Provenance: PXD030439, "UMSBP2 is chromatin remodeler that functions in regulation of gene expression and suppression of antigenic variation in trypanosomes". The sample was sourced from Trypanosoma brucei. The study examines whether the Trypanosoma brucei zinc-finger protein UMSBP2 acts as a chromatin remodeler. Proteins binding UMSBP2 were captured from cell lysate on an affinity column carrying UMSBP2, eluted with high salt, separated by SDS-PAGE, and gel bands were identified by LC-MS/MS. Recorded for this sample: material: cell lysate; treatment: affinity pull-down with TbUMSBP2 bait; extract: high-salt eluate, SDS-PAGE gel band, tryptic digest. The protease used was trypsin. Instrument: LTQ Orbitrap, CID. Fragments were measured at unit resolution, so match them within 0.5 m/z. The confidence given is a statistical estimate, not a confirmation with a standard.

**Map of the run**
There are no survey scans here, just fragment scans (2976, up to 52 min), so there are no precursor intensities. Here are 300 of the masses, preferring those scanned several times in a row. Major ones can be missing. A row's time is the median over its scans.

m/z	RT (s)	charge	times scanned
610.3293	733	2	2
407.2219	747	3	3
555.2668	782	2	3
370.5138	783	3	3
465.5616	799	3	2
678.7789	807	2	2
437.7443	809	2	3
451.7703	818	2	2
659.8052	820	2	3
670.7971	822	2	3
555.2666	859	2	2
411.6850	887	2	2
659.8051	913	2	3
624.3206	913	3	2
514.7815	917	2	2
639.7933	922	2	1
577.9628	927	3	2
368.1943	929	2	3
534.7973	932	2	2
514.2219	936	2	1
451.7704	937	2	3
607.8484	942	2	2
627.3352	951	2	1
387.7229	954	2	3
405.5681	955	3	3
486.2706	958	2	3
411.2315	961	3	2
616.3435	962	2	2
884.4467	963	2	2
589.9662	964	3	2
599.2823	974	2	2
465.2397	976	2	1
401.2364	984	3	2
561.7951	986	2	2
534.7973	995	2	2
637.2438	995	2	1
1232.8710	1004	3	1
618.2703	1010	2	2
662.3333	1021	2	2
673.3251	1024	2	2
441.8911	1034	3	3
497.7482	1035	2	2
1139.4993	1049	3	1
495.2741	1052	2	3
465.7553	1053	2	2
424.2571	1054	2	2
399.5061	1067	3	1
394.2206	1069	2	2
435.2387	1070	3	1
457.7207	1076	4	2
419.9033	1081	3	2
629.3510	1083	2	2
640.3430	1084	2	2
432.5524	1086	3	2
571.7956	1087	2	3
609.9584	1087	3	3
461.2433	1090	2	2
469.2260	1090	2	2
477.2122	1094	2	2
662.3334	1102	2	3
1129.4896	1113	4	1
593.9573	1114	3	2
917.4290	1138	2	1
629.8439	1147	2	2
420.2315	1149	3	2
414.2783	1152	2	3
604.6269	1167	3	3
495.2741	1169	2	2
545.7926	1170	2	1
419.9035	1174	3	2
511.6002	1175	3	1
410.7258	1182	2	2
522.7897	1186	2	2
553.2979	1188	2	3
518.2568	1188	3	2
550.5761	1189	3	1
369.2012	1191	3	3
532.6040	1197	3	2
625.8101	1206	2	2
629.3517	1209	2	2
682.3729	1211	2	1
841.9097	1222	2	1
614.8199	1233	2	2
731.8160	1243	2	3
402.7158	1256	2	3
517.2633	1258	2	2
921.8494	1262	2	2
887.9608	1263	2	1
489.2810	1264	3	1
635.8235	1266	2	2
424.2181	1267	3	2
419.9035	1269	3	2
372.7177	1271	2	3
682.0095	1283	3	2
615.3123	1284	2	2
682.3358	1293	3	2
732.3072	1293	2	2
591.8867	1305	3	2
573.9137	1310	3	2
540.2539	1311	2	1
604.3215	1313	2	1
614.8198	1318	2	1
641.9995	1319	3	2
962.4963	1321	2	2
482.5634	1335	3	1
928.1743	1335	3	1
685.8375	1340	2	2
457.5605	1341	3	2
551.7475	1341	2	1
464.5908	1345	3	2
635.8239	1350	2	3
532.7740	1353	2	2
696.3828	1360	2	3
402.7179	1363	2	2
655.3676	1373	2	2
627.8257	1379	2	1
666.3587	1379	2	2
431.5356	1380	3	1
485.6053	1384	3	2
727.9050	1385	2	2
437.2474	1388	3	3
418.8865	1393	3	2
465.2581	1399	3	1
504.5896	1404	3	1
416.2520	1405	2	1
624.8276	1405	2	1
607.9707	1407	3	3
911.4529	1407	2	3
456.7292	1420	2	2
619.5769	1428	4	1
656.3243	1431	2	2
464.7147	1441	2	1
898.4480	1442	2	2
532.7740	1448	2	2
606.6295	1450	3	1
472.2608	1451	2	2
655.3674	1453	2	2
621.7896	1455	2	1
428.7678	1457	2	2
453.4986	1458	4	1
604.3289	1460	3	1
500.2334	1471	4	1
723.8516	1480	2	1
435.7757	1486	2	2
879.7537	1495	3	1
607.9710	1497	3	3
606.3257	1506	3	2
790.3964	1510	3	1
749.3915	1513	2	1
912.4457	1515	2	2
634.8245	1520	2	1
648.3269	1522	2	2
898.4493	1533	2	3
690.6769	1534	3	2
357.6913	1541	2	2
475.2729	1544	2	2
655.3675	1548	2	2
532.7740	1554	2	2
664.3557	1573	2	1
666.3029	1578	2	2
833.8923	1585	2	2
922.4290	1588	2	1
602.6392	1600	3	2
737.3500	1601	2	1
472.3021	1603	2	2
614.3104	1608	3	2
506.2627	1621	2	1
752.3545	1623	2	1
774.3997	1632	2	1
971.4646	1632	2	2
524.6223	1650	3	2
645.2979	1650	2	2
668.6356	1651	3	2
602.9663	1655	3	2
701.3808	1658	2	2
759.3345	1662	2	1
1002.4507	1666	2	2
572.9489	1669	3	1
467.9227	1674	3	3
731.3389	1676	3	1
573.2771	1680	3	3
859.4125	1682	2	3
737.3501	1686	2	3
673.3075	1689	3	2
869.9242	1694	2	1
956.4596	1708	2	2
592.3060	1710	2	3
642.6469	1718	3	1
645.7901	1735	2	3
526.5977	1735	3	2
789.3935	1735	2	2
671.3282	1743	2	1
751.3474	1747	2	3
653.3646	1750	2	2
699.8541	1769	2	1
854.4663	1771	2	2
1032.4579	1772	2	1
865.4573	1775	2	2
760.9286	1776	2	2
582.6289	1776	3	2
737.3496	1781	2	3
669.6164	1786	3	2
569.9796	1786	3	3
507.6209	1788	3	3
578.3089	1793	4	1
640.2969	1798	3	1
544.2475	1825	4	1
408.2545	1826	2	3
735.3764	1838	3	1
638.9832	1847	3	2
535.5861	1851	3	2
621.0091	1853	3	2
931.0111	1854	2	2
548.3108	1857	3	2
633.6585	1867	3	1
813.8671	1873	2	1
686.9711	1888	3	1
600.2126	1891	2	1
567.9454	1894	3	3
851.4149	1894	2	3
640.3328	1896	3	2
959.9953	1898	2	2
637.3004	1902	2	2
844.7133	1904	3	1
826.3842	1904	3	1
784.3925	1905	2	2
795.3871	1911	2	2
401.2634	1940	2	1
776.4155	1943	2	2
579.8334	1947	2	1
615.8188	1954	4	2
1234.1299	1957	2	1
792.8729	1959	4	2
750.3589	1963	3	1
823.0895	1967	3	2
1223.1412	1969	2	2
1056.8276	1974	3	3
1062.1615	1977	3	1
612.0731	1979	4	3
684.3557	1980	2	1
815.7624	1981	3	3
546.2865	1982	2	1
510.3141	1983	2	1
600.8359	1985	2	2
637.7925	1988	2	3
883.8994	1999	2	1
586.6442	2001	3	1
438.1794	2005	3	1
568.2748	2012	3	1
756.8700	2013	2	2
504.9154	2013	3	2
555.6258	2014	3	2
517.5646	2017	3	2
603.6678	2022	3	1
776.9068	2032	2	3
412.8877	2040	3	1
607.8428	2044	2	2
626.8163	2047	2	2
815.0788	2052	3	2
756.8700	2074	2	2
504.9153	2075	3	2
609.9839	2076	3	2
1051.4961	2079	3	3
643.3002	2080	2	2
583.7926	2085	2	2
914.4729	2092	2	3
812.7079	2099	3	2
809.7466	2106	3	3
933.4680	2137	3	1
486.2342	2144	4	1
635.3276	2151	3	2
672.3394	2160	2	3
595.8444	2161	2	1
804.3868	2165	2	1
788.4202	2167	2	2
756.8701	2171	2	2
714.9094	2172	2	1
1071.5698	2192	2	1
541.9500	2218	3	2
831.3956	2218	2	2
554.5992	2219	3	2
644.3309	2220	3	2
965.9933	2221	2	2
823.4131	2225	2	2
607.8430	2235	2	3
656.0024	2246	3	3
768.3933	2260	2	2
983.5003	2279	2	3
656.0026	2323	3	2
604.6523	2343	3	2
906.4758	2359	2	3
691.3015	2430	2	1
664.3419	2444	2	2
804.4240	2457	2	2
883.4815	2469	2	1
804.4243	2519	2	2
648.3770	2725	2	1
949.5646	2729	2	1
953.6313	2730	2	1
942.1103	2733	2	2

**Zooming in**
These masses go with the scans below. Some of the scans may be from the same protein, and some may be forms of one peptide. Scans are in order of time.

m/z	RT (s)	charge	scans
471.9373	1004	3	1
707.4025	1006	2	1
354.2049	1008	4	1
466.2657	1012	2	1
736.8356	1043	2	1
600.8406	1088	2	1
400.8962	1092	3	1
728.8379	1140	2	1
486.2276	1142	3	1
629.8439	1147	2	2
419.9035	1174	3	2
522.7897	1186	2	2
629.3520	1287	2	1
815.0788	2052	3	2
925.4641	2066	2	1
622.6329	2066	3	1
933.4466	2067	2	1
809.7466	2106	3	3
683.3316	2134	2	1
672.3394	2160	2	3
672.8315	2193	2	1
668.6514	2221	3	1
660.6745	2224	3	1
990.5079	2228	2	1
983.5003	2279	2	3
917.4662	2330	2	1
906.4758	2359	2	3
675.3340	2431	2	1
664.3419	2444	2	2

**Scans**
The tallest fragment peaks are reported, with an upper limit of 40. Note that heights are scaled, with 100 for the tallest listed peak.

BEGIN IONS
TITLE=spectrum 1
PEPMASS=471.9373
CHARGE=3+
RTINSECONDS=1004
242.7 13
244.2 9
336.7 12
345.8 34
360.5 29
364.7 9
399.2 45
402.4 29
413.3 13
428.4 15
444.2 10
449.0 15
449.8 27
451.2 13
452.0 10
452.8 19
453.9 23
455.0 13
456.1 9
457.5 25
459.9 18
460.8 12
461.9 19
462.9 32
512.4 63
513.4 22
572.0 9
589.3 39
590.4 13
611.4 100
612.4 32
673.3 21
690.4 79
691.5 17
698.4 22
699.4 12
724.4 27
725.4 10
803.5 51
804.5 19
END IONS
Best candidate: RNQIVITNDKGR - 99%
Source protein: Heat shock 70 kDa protein 4 (P11145)
Labelled peaks:
mz,ion
589.3,y5
690.4,y6
345.8,y6^2+
803.5,y7
402.4,y7^2+
452.0,y8^2+
399.2,b3
512.4,b4
611.4,b5
413.3,b7^2+
673.3,y6-NH3
513.4,b4 M+1
590.4,y5 M+1
612.4,b5 M+1
691.5,y6 M+1
804.5,y7 M+1

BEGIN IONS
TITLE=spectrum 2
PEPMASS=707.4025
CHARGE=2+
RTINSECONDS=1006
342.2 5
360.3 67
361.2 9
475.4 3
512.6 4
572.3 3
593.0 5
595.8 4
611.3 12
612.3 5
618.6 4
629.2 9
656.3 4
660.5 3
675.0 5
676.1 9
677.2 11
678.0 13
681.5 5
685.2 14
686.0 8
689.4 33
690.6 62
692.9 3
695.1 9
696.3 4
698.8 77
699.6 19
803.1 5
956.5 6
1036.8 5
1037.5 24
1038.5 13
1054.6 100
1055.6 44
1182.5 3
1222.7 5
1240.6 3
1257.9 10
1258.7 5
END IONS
Best candidate: RNQIVITNDKGR - 99%
Source protein: Heat shock 70 kDa protein 4 (P11145)
Labelled peaks:
mz,ion
360.3,y3
475.4,y4
690.6,y6
1257.9,y11
629.2,y11^2+
611.3,b5
1054.6,b9
342.2,y3-H2O
1240.6,y11-NH3
1036.8,b9-H2O
1037.5,b9-NH3
1222.7,b11-NH3
698.8,p-H2O^2+
361.2,y3 M+1
612.3,b5 M+1
1038.5,b9-NH3 M+1
1055.6,b9 M+1
1258.7,y11 M+1

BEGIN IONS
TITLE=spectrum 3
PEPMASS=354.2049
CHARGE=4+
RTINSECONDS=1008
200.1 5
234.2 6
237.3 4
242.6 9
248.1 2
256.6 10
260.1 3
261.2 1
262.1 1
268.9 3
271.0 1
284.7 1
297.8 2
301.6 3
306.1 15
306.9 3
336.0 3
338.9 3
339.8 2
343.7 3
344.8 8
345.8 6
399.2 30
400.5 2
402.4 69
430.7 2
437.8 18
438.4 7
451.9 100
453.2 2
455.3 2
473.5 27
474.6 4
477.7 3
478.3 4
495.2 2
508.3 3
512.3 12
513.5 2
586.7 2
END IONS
The same neutral mass as scan 1, at another charge and at about the same time. Shared peaks include that scan's b3, b4, y7^2+ and y8^2+.
Best candidate: RNQIVITNDKGR - 90%
Source protein: Heat shock 70 kDa protein 4 (P11145)
Labelled peaks:
mz,ion
402.4,y7^2+
451.9,y8^2+
508.3,y9^2+
399.2,b3
200.1,b3^2+
512.3,b4
256.6,b4^2+
306.1,b5^2+
513.5,b4 M+1

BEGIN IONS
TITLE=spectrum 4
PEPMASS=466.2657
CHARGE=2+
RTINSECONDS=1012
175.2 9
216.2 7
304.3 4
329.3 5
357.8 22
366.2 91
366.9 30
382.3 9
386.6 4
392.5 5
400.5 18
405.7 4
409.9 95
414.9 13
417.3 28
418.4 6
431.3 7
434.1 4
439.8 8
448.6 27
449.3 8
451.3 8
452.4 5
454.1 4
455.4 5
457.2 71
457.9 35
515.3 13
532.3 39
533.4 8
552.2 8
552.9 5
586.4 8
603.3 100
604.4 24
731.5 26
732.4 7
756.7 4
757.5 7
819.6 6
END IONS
Best candidate: LSKADIER - 99%
Source protein: Heat shock 70 kDa protein 4 (P11145)
Labelled peaks:
mz,ion
175.2,y1
304.3,y2
417.3,y3
532.3,y4
603.3,y5
731.5,y6
366.2,y6^2+
409.9,y7^2+
329.3,b3
400.5,b4
515.3,b5
757.5,b7
586.4,y5-NH3
382.3,b4-H2O
457.2,p-H2O^2+
418.4,y3 M+1
533.4,y4 M+1
604.4,y5 M+1
732.4,y6 M+1

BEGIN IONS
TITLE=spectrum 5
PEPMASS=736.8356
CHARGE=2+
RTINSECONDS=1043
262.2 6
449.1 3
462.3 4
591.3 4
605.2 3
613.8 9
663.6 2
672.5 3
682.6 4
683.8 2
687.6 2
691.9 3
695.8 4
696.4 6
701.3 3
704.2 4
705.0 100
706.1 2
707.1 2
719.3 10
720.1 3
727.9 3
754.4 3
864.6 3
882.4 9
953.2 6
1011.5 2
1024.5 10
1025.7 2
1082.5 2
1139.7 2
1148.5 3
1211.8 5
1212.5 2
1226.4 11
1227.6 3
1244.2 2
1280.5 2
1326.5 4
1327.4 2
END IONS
Best candidate: M(ox)VSDAAKYEAEDK - 99%
Source protein: Heat shock 70 kDa protein 4 (P11145)
Labelled peaks:
mz,ion
262.2,y2
462.3,y4
754.4,y6
1024.5,y9
1139.7,y10
1226.4,y11
613.8,y11^2+
663.6,y12^2+
449.1,b4
719.3,b7
1011.5,b9
1082.5,b10
1211.8,b11
1326.5,b12
701.3,b7-H2O
882.4,y7 or b8
727.9,p-H2O^2+
1227.6,y11 M+1
1327.4,b12 M+1

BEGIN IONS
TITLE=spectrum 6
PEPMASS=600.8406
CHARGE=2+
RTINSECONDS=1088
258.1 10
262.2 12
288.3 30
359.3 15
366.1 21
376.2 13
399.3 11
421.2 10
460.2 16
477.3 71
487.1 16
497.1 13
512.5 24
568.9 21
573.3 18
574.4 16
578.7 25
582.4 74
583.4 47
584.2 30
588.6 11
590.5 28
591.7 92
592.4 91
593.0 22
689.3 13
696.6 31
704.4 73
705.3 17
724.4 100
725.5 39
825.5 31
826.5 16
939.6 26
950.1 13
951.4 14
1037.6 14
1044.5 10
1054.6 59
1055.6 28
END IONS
Against scan 1, this peptide measures about 213.12 Da lighter. Shared peaks include that scan's b3 and b4. Moved by the same mass: scan 1's y5 to 376.2 (y3 here), y6 to 477.3 (y4 here), y7 to 590.5 (y5 here).
Best candidate: RNQIVITNDK - 99%
Source protein: Heat shock 70 kDa protein 4 (P11145)
Labelled peaks:
mz,ion
262.2,y2
376.2,y3
477.3,y4
590.5,y5
689.3,y6
1044.5,y9
399.3,b3
512.5,b4
724.4,b6
825.5,b7
939.6,b8
1054.6,b9
359.3,y3-NH3
460.2,y4-NH3
573.3,y5-NH3
1037.6,b9-NH3
591.7,p-H2O^2+
725.5,b6 M+1
826.5,b7 M+1
1055.6,b9 M+1

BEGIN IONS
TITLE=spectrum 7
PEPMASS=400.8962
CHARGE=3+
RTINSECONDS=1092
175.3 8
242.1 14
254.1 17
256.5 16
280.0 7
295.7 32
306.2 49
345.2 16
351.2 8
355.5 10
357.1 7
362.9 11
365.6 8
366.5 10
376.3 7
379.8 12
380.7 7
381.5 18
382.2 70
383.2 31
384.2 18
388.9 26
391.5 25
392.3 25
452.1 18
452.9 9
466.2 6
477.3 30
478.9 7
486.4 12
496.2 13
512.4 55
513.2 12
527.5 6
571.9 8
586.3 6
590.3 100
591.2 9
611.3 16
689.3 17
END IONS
Same neutral mass as scan 6, in a different charge state and at about the same time. The peaks in common include that scan's b4, y3, y4, y5 and y6.
Best candidate: RNQIVITNDK - 99%
Source protein: Heat shock 70 kDa protein 4 (P11145)
Labelled peaks:
mz,ion
376.3,y3
477.3,y4
590.3,y5
295.7,y5^2+
689.3,y6
345.2,y6^2+
466.2,y8^2+
512.4,b4
611.3,b5
306.2,b5^2+
362.9,b6^2+
254.1,b2-NH3
382.2,b3-NH3
513.2,b4 M+1
591.2,y5 M+1

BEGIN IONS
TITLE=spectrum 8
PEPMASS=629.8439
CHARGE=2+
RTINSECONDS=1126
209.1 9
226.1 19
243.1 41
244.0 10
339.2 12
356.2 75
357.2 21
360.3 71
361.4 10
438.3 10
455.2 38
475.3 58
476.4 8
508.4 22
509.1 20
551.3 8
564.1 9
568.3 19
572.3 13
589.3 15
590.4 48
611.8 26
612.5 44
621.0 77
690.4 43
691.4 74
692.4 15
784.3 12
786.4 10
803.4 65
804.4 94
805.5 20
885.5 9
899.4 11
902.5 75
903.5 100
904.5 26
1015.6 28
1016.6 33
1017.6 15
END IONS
Against scan 2, the neutral mass is about 155.12 Da lighter. The peaks in common include scan 2's y3 and y4. Moved by the same mass: scan 2's b9 to 899.4 (b8 here).
Best candidate: NQIVITN(deam)DKGR - 98%
Source protein: Heat shock 70 kDa protein 4 (P11145)
Labelled peaks:
mz,ion
360.3,y3
475.3,y4
590.4,y5
691.4,y6
804.4,y7
903.5,y8
1016.6,y9
509.1,y9^2+
243.1,b2
356.2,b3
455.2,b4
568.3,b5
784.3,b7
899.4,b8
572.3,y5-H2O
786.4,y7-H2O
885.5,y8-H2O
226.1,b2-NH3
339.2,b3-NH3
438.3,b4-NH3
551.3,b5-NH3
621.0,p-H2O^2+
357.2,b3 M+1
361.4,y3 M+1
476.4,y4 M+1
692.4,y6 M+1
805.5,y7 M+1
904.5,y8 M+1
1017.6,y9 M+1

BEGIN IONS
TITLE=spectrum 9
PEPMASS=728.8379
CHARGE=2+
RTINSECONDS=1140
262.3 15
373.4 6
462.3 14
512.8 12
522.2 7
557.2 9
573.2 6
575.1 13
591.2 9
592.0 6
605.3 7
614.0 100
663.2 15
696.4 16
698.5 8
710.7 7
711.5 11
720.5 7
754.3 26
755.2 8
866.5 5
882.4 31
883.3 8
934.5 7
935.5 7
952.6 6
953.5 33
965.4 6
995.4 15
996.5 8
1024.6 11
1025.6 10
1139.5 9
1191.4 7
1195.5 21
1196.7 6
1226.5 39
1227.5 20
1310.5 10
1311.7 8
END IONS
Relative to scan 5, the neutral mass is about 16.00 Da lighter. Shared peaks include scan 5's y2, y4, y6, y9, y10, y11, y11^2+ and y12^2+. Shifted by that mass: that scan's b9 to 995.4, b11 to 1195.5, b12 to 1310.5.
Best candidate: MVSDAAKYEAEDK - 99%
Source protein: Heat shock 70 kDa protein 4 (P11145)
Labelled peaks:
mz,ion
262.3,y2
462.3,y4
591.2,y5
754.3,y6
882.4,y7
953.5,y8
1024.6,y9
512.8,y9^2+
1139.5,y10
1226.5,y11
614.0,y11^2+
663.2,y12^2+
575.1,b6
866.5,b8
995.4,b9
1195.5,b11
1310.5,b12
573.2,y5-H2O
557.2,b6-H2O
755.2,y6 M+1
883.3,y7 M+1
996.5,b9 M+1
1196.7,b11 M+1
1227.5,y11 M+1
1311.7,b12 M+1

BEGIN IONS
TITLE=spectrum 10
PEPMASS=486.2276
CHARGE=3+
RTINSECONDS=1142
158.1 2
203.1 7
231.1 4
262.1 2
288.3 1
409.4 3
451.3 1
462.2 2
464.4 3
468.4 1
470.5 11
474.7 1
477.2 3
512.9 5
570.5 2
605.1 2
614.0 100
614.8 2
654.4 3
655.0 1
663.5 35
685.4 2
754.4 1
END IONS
Same neutral mass as scan 9, at another charge and at about the same time. Recurring here: scan 9's y4, y9^2+, y11^2+ and y12^2+.
Best candidate: MVSDAAKYEAEDK - 99%
Source protein: Heat shock 70 kDa protein 4 (P11145)
Labelled peaks:
mz,ion
462.2,y4
477.2,y8^2+
512.9,y9^2+
614.0,y11^2+
663.5,y12^2+
231.1,b2
654.4,y12-H2O^2+
203.1,a2

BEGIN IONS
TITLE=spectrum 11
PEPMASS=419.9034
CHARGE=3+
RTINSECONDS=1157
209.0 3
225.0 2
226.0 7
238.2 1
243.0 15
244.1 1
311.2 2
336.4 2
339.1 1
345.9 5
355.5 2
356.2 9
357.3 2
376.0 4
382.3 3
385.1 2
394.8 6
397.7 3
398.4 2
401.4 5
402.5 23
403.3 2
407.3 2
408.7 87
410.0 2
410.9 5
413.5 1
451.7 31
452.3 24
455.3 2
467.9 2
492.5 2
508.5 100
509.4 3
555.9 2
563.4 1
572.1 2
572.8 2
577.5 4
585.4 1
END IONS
Compared with scan 1, this peptide measures about 156.10 Da lighter. Recurring here: scan 1's y6^2+, y7^2+ and y8^2+. Shifted by that mass: that scan's b3 to 243.0 (b2 here), b4 to 356.2 (b3 here).
Best candidate: NQIVITNDKGR - 99%
Source protein: Heat shock 70 kDa protein 4 (P11145)
Labelled peaks:
mz,ion
345.9,y6^2+
402.5,y7^2+
451.7,y8^2+
508.5,y9^2+
243.0,b2
356.2,b3
226.0,b2-NH3
357.3,b3 M+1

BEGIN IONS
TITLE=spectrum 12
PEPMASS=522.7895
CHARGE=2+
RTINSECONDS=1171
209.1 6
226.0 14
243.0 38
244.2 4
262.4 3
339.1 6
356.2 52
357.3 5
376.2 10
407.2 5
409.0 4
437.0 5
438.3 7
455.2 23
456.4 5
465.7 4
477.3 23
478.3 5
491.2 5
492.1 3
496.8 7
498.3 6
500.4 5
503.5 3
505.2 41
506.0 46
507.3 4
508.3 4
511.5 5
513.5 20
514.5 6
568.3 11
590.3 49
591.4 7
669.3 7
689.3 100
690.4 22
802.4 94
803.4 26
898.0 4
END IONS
Compared with scan 6, this peptide measures about 156.10 Da lighter. Shared peaks include scan 6's y3, y4, y5 and y6. Shifted by that mass: that scan's b3 to 243.0 (b2 here), b4 to 356.2 (b3 here), b6 to 568.3 (b5 here), b7 to 669.3 (b6 here).
Best candidate: NQIVITNDK - 99%
Source protein: Heat shock 70 kDa protein 4 (P11145)
Labelled peaks:
mz,ion
376.2,y3
477.3,y4
590.3,y5
689.3,y6
802.4,y7
465.7,y8^2+
243.0,b2
356.2,b3
455.2,b4
568.3,b5
669.3,b6
226.0,b2-NH3
339.1,b3-NH3
438.3,b4-NH3
513.5,p-H2O^2+
357.3,b3 M+1
456.4,b4 M+1
478.3,y4 M+1
591.4,y5 M+1
690.4,y6 M+1
803.4,y7 M+1

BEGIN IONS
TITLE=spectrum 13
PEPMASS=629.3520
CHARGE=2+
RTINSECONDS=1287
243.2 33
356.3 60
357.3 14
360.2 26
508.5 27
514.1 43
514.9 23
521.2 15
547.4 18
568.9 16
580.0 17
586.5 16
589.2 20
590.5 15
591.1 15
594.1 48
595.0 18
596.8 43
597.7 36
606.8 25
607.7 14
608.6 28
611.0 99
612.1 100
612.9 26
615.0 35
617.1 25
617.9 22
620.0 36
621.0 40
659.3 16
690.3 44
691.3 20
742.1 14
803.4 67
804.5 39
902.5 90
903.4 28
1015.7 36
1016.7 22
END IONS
The same neutral mass as scan 11, at another charge, but 2 min later. Shared peaks include that scan's b2, b3 and y9^2+.
Best candidate: NQIVITNDKGR - 99%
Source protein: Heat shock 70 kDa protein 4 (P11145)
Labelled peaks:
mz,ion
360.2,y3
589.2,y5
690.3,y6
803.4,y7
902.5,y8
1015.7,y9
508.5,y9^2+
243.2,b2
356.3,b3
514.1,b9^2+
620.0,p-H2O^2+
357.3,b3 M+1
691.3,y6 M+1
804.5,y7 M+1
903.4,y8 M+1
1016.7,y9 M+1

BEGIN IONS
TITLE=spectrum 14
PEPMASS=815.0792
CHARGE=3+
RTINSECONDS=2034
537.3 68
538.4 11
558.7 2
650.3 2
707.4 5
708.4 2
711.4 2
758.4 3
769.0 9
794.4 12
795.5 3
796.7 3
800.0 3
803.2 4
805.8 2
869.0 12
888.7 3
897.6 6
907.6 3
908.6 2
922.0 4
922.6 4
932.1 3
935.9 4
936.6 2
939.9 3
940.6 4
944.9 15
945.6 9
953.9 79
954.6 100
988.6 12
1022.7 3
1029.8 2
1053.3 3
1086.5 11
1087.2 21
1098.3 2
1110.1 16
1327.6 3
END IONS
Best candidate: TM(ox)TKDC(cam)HLLGTFDLSGIPPAPR - 90%
Source protein: Heat shock 70 kDa protein 4 (P11145)
Labelled peaks:
mz,ion
537.3,y5
707.4,y7
794.4,y8
907.6,y9
1022.7,y10
1327.6,y13
1098.3,y20^2+
711.4,b12^2+
769.0,b13^2+
869.0,b15^2+
897.6,b16^2+
953.9,b17^2+
1086.5,b20^2+
944.9,b17-H2O^2+
538.4,y5 M+1
708.4,y7 M+1
795.5,y8 M+1

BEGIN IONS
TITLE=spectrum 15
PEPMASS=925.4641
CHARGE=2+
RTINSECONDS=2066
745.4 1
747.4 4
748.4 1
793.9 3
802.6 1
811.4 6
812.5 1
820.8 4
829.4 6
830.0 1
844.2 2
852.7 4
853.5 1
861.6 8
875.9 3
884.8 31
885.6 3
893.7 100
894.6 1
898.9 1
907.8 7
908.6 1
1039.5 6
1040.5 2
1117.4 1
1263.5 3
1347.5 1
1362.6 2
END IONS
Best candidate: VM(ox)QLVSDFFGGKELNK, carrying a sodium ion in place of a proton (+21.982 Da) at an undetermined site - 40%
Source protein: Heat shock 70 kDa protein 4 (P11145), if the peptide is right
Labelled peaks:
mz,ion
745.4,y7
1039.5,y9
1263.5,y11
875.9,y15^2+
811.4,b7
812.5,b7 M+1
1040.5,y9 M+1

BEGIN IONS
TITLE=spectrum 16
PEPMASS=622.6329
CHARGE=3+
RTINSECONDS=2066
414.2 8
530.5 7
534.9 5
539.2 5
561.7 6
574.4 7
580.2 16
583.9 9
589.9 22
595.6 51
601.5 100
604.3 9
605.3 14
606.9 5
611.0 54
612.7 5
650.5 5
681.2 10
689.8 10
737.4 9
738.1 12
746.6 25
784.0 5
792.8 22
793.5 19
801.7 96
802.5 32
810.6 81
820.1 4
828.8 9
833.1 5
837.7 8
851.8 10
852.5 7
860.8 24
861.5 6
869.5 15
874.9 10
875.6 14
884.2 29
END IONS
Best candidate: not identified

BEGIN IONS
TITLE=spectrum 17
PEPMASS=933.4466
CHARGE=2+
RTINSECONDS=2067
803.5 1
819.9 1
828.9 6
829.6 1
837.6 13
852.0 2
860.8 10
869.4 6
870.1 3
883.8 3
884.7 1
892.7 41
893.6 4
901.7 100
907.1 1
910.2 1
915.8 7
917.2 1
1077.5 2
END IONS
Best candidate: no reliable match

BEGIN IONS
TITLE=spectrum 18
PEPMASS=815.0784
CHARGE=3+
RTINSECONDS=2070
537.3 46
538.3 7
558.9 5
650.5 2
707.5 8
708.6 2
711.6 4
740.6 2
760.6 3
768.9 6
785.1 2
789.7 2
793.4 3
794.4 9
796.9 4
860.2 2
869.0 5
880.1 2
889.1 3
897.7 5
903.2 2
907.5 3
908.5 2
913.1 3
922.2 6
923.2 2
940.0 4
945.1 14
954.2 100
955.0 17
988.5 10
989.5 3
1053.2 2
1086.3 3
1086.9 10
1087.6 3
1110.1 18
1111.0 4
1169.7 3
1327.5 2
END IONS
Same precursor as scan 14. The peaks in common include that scan's b15^2+, b16^2+, b17^2+, b20^2+, y5, y7, y8 and y9.
Best candidate: TM(ox)TKDC(cam)HLLGTFDLSGIPPAPR - 90%
Source protein: Heat shock 70 kDa protein 4 (P11145)
Labelled peaks:
mz,ion
537.3,y5
650.5,y6
707.5,y7
794.4,y8
907.5,y9
1169.7,y11
711.6,b12^2+
869.0,b15^2+
897.7,b16^2+
954.2,b17^2+
1086.9,b20^2+
945.1,b17-H2O^2+
538.3,y5 M+1
708.6,y7 M+1

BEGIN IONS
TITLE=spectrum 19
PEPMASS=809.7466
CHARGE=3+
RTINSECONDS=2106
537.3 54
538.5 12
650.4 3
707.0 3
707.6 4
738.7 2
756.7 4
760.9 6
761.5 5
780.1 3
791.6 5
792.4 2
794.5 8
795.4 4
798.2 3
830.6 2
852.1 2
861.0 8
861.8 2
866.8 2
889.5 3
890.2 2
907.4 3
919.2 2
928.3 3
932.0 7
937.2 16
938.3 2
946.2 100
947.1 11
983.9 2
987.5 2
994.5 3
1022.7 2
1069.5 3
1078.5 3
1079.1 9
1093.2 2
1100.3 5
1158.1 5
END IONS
Against scan 18, the neutral mass is about 16.00 Da lighter. The peaks in common include that scan's y5, y6, y8 and y9. Shifted by that mass, divided by the ion's charge: scan 18's b15^2+ to 861.0, b17^2+ to 946.2, b20^2+ to 1078.5.
Best candidate: TMTKDC(cam)HLLGTFDLSGIPPAPR - 99%
Source protein: Heat shock 70 kDa protein 4 (P11145)
Labelled peaks:
mz,ion
537.3,y5
650.4,y6
794.5,y8
907.4,y9
987.5,b8
760.9,b13^2+
861.0,b15^2+
946.2,b17^2+
994.5,b18^2+
1078.5,b20^2+
937.2,b17-H2O^2+
538.5,y5 M+1
795.4,y8 M+1

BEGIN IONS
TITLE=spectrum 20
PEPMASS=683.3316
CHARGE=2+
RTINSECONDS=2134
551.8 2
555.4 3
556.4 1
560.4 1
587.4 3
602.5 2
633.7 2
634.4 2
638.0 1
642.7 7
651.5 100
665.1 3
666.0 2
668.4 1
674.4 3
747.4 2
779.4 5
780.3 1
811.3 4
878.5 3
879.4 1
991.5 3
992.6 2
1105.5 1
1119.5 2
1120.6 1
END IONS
Best candidate: VM(ox)QLVSDFFGGK and a sodium ion in place of a proton (+21.982 Da), position not fixed by the fragments - 90%
Source protein: Heat shock 70 kDa protein 4 (P11145)
Labelled peaks:
mz,ion
555.4,y5
779.4,y7
878.5,y8
991.5,y9
587.4,b5
811.3,b7
556.4,y5 M+1
780.3,y7 M+1
879.4,y8 M+1
992.6,y9 M+1

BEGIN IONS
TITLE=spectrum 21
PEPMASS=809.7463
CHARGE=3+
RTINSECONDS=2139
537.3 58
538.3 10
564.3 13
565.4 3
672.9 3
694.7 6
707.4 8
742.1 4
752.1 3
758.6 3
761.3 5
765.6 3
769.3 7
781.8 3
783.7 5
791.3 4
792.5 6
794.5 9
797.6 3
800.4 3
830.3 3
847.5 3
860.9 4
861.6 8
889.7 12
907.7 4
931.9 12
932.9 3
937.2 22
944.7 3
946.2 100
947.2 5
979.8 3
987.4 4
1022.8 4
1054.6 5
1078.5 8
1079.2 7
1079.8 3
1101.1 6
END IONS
The same precursor as scan 19. Shared peaks include scan 19's b8, b15^2+, b17^2+, b20^2+, y5, y8 and y9.
Best candidate: TMTKDC(cam)HLLGTFDLSGIPPAPR - 90%
Source protein: Heat shock 70 kDa protein 4 (P11145)
Labelled peaks:
mz,ion
537.3,y5
707.4,y7
794.5,y8
907.7,y9
564.3,y16^3+
987.4,b8
860.9,b15^2+
889.7,b16^2+
946.2,b17^2+
1078.5,b20^2+
937.2,b17-H2O^2+
538.3,y5 M+1

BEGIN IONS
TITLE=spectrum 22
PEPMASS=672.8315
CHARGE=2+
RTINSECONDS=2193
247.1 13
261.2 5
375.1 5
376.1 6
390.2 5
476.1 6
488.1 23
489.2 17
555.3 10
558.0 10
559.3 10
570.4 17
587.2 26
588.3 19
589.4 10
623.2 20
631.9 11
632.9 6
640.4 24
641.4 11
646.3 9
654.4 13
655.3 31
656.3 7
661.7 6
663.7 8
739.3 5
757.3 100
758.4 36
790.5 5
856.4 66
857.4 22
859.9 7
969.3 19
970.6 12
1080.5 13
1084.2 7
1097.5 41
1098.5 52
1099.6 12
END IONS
Best candidate: VM(ox)Q(deam)LVSDFFGGK - 98%
Source protein: Heat shock 70 kDa protein 4 (P11145)
Labelled peaks:
mz,ion
261.2,y3
555.3,y5
757.3,y7
856.4,y8
969.3,y9
1098.5,y10
623.2,y11^2+
247.1,b2
376.1,b3
489.2,b4
588.3,b5
790.5,b7
390.2,y4-H2O
739.3,y7-H2O
1080.5,y10-H2O
570.4,b5-H2O
663.7,p-H2O^2+
589.4,b5 M+1
758.4,y7 M+1
857.4,y8 M+1
1099.6,y10 M+1

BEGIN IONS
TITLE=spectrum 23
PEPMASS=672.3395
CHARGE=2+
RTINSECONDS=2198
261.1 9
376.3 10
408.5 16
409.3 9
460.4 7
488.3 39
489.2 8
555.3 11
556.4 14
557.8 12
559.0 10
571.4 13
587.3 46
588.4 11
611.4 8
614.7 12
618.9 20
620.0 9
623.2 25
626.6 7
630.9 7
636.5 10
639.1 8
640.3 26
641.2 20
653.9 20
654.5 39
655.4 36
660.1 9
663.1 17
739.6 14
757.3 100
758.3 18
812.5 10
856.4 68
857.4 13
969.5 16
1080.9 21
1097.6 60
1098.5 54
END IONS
Compared with scan 22, this peptide measures about 0.98 Da lighter. Shared peaks include that scan's y3, y5, y7, y8 and y9.
Best candidate: VM(ox)QLVSDFFGGK - 99%
Source protein: Heat shock 70 kDa protein 4 (P11145)
Labelled peaks:
mz,ion
261.1,y3
555.3,y5
757.3,y7
856.4,y8
969.5,y9
1097.6,y10
488.3,b4
587.3,b5
460.4,a4
489.2,b4 M+1
588.4,b5 M+1
758.3,y7 M+1
857.4,y8 M+1

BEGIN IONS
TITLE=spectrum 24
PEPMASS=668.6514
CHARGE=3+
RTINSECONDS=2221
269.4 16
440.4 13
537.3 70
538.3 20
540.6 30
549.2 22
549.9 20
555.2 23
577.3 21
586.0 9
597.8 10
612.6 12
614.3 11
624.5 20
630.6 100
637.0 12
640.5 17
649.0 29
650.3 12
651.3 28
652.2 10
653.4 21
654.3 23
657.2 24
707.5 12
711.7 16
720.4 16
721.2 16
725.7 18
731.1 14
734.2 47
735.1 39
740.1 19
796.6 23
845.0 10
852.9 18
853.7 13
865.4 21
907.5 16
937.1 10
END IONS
Relative to scan 21, the neutral mass is about 423.28 Da lighter. Recurring here: that scan's y5, y7 and y9. Moved by the same mass, divided by the ion's charge: that scan's b17^2+ to 734.2 (b13^2+ here).
Best candidate: DC(cam)HLLGTFDLSGIPPAPR with a calcium ion in place of two protons (+37.947 Da); the site is not settled - 90%
Source protein: Heat shock 70 kDa protein 4 (P11145)
Labelled peaks:
mz,ion
440.4,y4
537.3,y5
269.4,y5^2+
650.3,y6
707.5,y7
907.5,y9
740.1,y14^2+
796.6,y15^2+
865.4,y16^2+
630.6,y17^3+
549.2,b9^2+
734.2,b13^2+
538.3,y5 M+1

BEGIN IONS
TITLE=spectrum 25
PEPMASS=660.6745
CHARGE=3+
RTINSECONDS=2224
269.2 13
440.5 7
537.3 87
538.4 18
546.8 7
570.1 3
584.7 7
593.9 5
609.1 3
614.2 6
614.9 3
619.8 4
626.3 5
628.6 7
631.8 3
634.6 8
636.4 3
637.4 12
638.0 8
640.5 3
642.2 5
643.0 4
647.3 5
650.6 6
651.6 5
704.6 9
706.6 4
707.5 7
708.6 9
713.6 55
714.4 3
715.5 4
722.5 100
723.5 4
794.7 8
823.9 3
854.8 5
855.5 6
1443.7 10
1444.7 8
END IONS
Best candidate: no confident match

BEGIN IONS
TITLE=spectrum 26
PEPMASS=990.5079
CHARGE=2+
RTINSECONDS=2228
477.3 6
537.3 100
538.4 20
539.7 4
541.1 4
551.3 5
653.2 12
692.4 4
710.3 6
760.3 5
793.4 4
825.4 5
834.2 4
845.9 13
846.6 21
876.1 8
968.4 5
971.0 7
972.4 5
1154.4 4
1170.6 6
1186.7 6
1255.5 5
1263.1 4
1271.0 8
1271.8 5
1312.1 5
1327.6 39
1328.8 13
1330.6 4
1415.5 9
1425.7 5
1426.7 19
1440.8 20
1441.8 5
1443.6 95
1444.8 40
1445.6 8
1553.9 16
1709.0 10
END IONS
Best candidate: no confident match

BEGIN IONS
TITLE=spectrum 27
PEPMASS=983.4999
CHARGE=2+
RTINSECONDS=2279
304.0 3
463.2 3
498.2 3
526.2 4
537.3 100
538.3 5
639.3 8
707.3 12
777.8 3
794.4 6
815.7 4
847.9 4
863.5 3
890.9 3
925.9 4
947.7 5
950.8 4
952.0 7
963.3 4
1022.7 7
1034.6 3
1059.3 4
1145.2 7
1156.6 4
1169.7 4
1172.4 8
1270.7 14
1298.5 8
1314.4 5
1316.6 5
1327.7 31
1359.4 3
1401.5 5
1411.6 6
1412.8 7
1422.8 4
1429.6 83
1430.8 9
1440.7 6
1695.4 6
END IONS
Against scan 21, the neutral mass is about 461.23 Da lighter. Recurring here: that scan's y5, y7 and y8. Moved by the same mass, divided by the ion's charge: scan 21's b8 to 526.2 (b4 here), b20^2+ to 847.9 (b16^2+ here).
Best candidate: DC(cam)HLLGTFDLSGIPPAPR - 99%
Source protein: Heat shock 70 kDa protein 4 (P11145)
Labelled peaks:
mz,ion
537.3,y5
707.3,y7
794.4,y8
1022.7,y10
1169.7,y11
1270.7,y12
1327.7,y13
1440.7,y14
925.9,y17^2+
526.2,b4
639.3,b5
1059.3,b9
1172.4,b10
1316.6,b12
1429.6,b13
847.9,b16^2+
1422.8,y14-H2O
1298.5,b12-H2O
1411.6,b13-H2O
498.2,a4
538.3,y5 M+1

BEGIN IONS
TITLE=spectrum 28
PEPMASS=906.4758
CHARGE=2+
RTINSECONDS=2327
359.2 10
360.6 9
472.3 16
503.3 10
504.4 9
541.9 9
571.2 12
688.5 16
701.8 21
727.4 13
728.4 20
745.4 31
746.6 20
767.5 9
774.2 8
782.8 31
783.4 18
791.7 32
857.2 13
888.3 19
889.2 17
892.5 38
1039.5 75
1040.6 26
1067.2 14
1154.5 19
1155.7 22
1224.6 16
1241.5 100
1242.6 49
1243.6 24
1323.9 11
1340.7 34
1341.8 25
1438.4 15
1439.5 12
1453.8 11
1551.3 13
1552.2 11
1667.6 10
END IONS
Best candidate: VMQLVSDFFGGKELNK - 99%
Source protein: Heat shock 70 kDa protein 4 (P11145)
Labelled peaks:
mz,ion
503.3,y4
688.5,y6
745.4,y7
892.5,y8
1039.5,y9
1154.5,y10
1241.5,y11
1340.7,y12
1453.8,y13
791.7,y14^2+
857.2,y15^2+
359.2,b3
472.3,b4
571.2,b5
728.4,y7-NH3
1224.6,y11-NH3
727.4,y7-H2O or y13^2+
1040.6,y9 M+1
1242.6,y11 M+1
1341.8,y12 M+1

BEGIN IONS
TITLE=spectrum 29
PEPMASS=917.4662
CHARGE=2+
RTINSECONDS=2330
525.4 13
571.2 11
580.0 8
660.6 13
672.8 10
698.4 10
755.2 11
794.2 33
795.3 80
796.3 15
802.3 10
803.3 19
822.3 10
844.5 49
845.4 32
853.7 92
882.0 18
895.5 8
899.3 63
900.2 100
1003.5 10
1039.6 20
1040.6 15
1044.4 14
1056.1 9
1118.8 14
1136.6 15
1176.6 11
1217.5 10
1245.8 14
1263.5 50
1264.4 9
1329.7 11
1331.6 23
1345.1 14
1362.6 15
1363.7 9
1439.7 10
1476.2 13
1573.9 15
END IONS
Compared with scan 28, this peptide measures about 21.98 Da heavier. Recurring here: scan 28's b5 and y9. Shifted by that mass, divided by the ion's charge: scan 28's y10 to 1176.6, y11 to 1263.5, y12 to 1362.6, y14^2+ to 802.3.
Best candidate: VMQLVSDFFGGKELNK with a sodium ion in place of a proton (+21.982 Da) (unlocalised) - 90%
Source protein: Heat shock 70 kDa protein 4 (P11145)
Labelled peaks:
mz,ion
1039.6,y9
1176.6,y10
1263.5,y11
1362.6,y12
802.3,y14^2+
571.2,b5
795.3,b7
1331.6,b12
1573.9,b14
844.5,b15^2+
580.0,y10-H2O^2+
796.3,b7 M+1
1040.6,y9 M+1
1264.4,y11 M+1
1363.7,y12 M+1

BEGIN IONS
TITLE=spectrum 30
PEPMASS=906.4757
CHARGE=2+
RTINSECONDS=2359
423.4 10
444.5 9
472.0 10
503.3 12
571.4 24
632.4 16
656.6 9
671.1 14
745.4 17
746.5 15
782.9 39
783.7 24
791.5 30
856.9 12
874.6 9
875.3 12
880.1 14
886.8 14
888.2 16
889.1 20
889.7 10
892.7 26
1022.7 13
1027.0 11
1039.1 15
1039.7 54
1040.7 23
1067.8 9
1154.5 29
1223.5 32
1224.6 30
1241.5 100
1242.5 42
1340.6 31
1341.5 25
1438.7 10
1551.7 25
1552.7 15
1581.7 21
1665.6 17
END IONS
Same precursor as scan 28. Shared peaks include scan 28's y4, y7, y9, y10, y11, y12, y14^2+ and y15^2+.
Best candidate: VMQLVSDFFGGKELNK - 99%
Source protein: Heat shock 70 kDa protein 4 (P11145)
Labelled peaks:
mz,ion
503.3,y4
745.4,y7
1039.7,y9
1154.5,y10
1241.5,y11
1340.6,y12
1581.7,y14
791.5,y14^2+
856.9,y15^2+
472.0,b4
571.4,b5
1438.7,b13
1551.7,b14
1665.6,b15
875.3,y8-NH3
1040.7,y9 M+1
1242.5,y11 M+1
1341.5,y12 M+1
1552.7,b14 M+1

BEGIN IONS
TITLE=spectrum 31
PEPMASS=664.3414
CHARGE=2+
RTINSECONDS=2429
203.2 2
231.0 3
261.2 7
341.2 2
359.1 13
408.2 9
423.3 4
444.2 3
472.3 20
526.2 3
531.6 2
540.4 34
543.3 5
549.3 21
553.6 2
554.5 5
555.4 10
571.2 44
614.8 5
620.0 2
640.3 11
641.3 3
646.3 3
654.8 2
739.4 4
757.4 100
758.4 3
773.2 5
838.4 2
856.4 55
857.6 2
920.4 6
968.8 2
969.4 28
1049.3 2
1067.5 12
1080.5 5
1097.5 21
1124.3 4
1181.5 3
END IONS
Relative to scan 23, the neutral mass is about 16.00 Da lighter. Shared peaks include that scan's y3, y5, y7, y8, y9 and y10. Moved by the same mass: scan 23's b4 to 472.3, b5 to 571.2.
Best candidate: VMQLVSDFFGGK - 99%
Source protein: Heat shock 70 kDa protein 4 (P11145)
Labelled peaks:
mz,ion
261.2,y3
408.2,y4
555.4,y5
757.4,y7
856.4,y8
969.4,y9
1097.5,y10
549.3,y10^2+
614.8,y11^2+
231.0,b2
359.1,b3
472.3,b4
571.2,b5
773.2,b7
920.4,b8
1067.5,b9
1181.5,b11
739.4,y7-H2O
838.4,y8-H2O
1080.5,y10-NH3
540.4,y10-H2O^2+
341.2,b3-H2O
640.3,b6-H2O
203.2,a2
444.2,a4
543.3,a5
758.4,y7 M+1
857.6,y8 M+1

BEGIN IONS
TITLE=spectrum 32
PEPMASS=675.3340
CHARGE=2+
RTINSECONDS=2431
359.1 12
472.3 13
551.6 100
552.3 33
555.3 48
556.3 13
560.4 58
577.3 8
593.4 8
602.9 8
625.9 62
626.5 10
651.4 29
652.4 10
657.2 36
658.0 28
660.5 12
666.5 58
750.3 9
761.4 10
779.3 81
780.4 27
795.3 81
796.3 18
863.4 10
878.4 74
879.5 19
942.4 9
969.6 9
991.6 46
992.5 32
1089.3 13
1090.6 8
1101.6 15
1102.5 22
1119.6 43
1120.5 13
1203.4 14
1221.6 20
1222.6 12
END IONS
Against scan 20, the neutral mass is about 16.00 Da lighter. Shared peaks include that scan's y5, y7, y8 and y9. Shifted by that mass: scan 20's b7 to 795.3.
Best candidate: VMQLVSDFFGGK with a sodium ion in place of a proton (+21.982 Da); the site is not settled - 90%
Source protein: Heat shock 70 kDa protein 4 (P11145)
Labelled peaks:
mz,ion
555.3,y5
779.3,y7
878.4,y8
991.6,y9
1119.6,y10
560.4,y10^2+
625.9,y11^2+
359.1,b3
472.3,b4
795.3,b7
942.4,b8
1203.4,b11
1102.5,y10-NH3
666.5,p-H2O^2+
556.3,y5 M+1
780.4,y7 M+1
796.3,b7 M+1
879.5,y8 M+1
992.5,y9 M+1
1120.5,y10 M+1

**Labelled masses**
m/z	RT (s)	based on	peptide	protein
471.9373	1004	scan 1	RNQIVITNDKGR	Heat shock 70 kDa protein 4 (P11145)
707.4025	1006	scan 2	RNQIVITNDKGR	Heat shock 70 kDa protein 4 (P11145)
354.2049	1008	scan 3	RNQIVITNDKGR	Heat shock 70 kDa protein 4 (P11145)
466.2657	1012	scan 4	LSKADIER	Heat shock 70 kDa protein 4 (P11145)
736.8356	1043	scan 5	M(ox)VSDAAKYEAEDK	Heat shock 70 kDa protein 4 (P11145)
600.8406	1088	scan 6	RNQIVITNDK	Heat shock 70 kDa protein 4 (P11145)
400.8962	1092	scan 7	RNQIVITNDK	Heat shock 70 kDa protein 4 (P11145)
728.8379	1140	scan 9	MVSDAAKYEAEDK	Heat shock 70 kDa protein 4 (P11145)
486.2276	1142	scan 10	MVSDAAKYEAEDK	Heat shock 70 kDa protein 4 (P11145)
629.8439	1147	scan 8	NQIVITN(deam)DKGR	Heat shock 70 kDa protein 4 (P11145)
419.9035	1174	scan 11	NQIVITNDKGR	Heat shock 70 kDa protein 4 (P11145)
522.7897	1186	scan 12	NQIVITNDK	Heat shock 70 kDa protein 4 (P11145)
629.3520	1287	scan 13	NQIVITNDKGR	Heat shock 70 kDa protein 4 (P11145)
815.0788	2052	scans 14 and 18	TM(ox)TKDC(cam)HLLGTFDLSGIPPAPR	Heat shock 70 kDa protein 4 (P11145)
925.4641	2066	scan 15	VM(ox)QLVSDFFGGKELNK with a sodium ion in place of a proton (+21.982 Da); the site is not settled (only a guess)	Heat shock 70 kDa protein 4 (P11145), if the peptide is right
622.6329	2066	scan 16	no label	-
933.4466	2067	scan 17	no label	-
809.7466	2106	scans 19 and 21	TMTKDC(cam)HLLGTFDLSGIPPAPR	Heat shock 70 kDa protein 4 (P11145)
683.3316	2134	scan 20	VM(ox)QLVSDFFGGK plus a sodium ion in place of a proton (+21.982 Da), site not determined	Heat shock 70 kDa protein 4 (P11145)
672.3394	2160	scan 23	VM(ox)QLVSDFFGGK	Heat shock 70 kDa protein 4 (P11145)
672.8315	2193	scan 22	VM(ox)Q(deam)LVSDFFGGK	Heat shock 70 kDa protein 4 (P11145)
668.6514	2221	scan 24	DC(cam)HLLGTFDLSGIPPAPR with a calcium ion in place of two protons (+37.947 Da); the site is not settled	Heat shock 70 kDa protein 4 (P11145)
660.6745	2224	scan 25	no label	-
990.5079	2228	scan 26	no label	-
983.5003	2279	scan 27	DC(cam)HLLGTFDLSGIPPAPR	Heat shock 70 kDa protein 4 (P11145)
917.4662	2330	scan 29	VMQLVSDFFGGKELNK with a sodium ion in place of a proton (+21.982 Da); the site is not settled	Heat shock 70 kDa protein 4 (P11145)
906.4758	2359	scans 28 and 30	VMQLVSDFFGGKELNK	Heat shock 70 kDa protein 4 (P11145)
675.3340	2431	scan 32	VMQLVSDFFGGK, carrying a sodium ion in place of a proton (+21.982 Da) at an undetermined site	Heat shock 70 kDa protein 4 (P11145)
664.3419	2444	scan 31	VMQLVSDFFGGK	Heat shock 70 kDa protein 4 (P11145)

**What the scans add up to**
- Scans 1, 2, 3, 4, 5, 6, 7, 8, 9, 10, 11, 12, 13, 14, 18, 19, 20, 21, 22, 23, 24, 27, 28, 29, 30, 31 and 32: 10 peptides of Heat shock 70 kDa protein 4 (P11145). These scans cover residues 349-364, 451-472 and 501-533 of its 661 residues. Scan 15 may belong here too.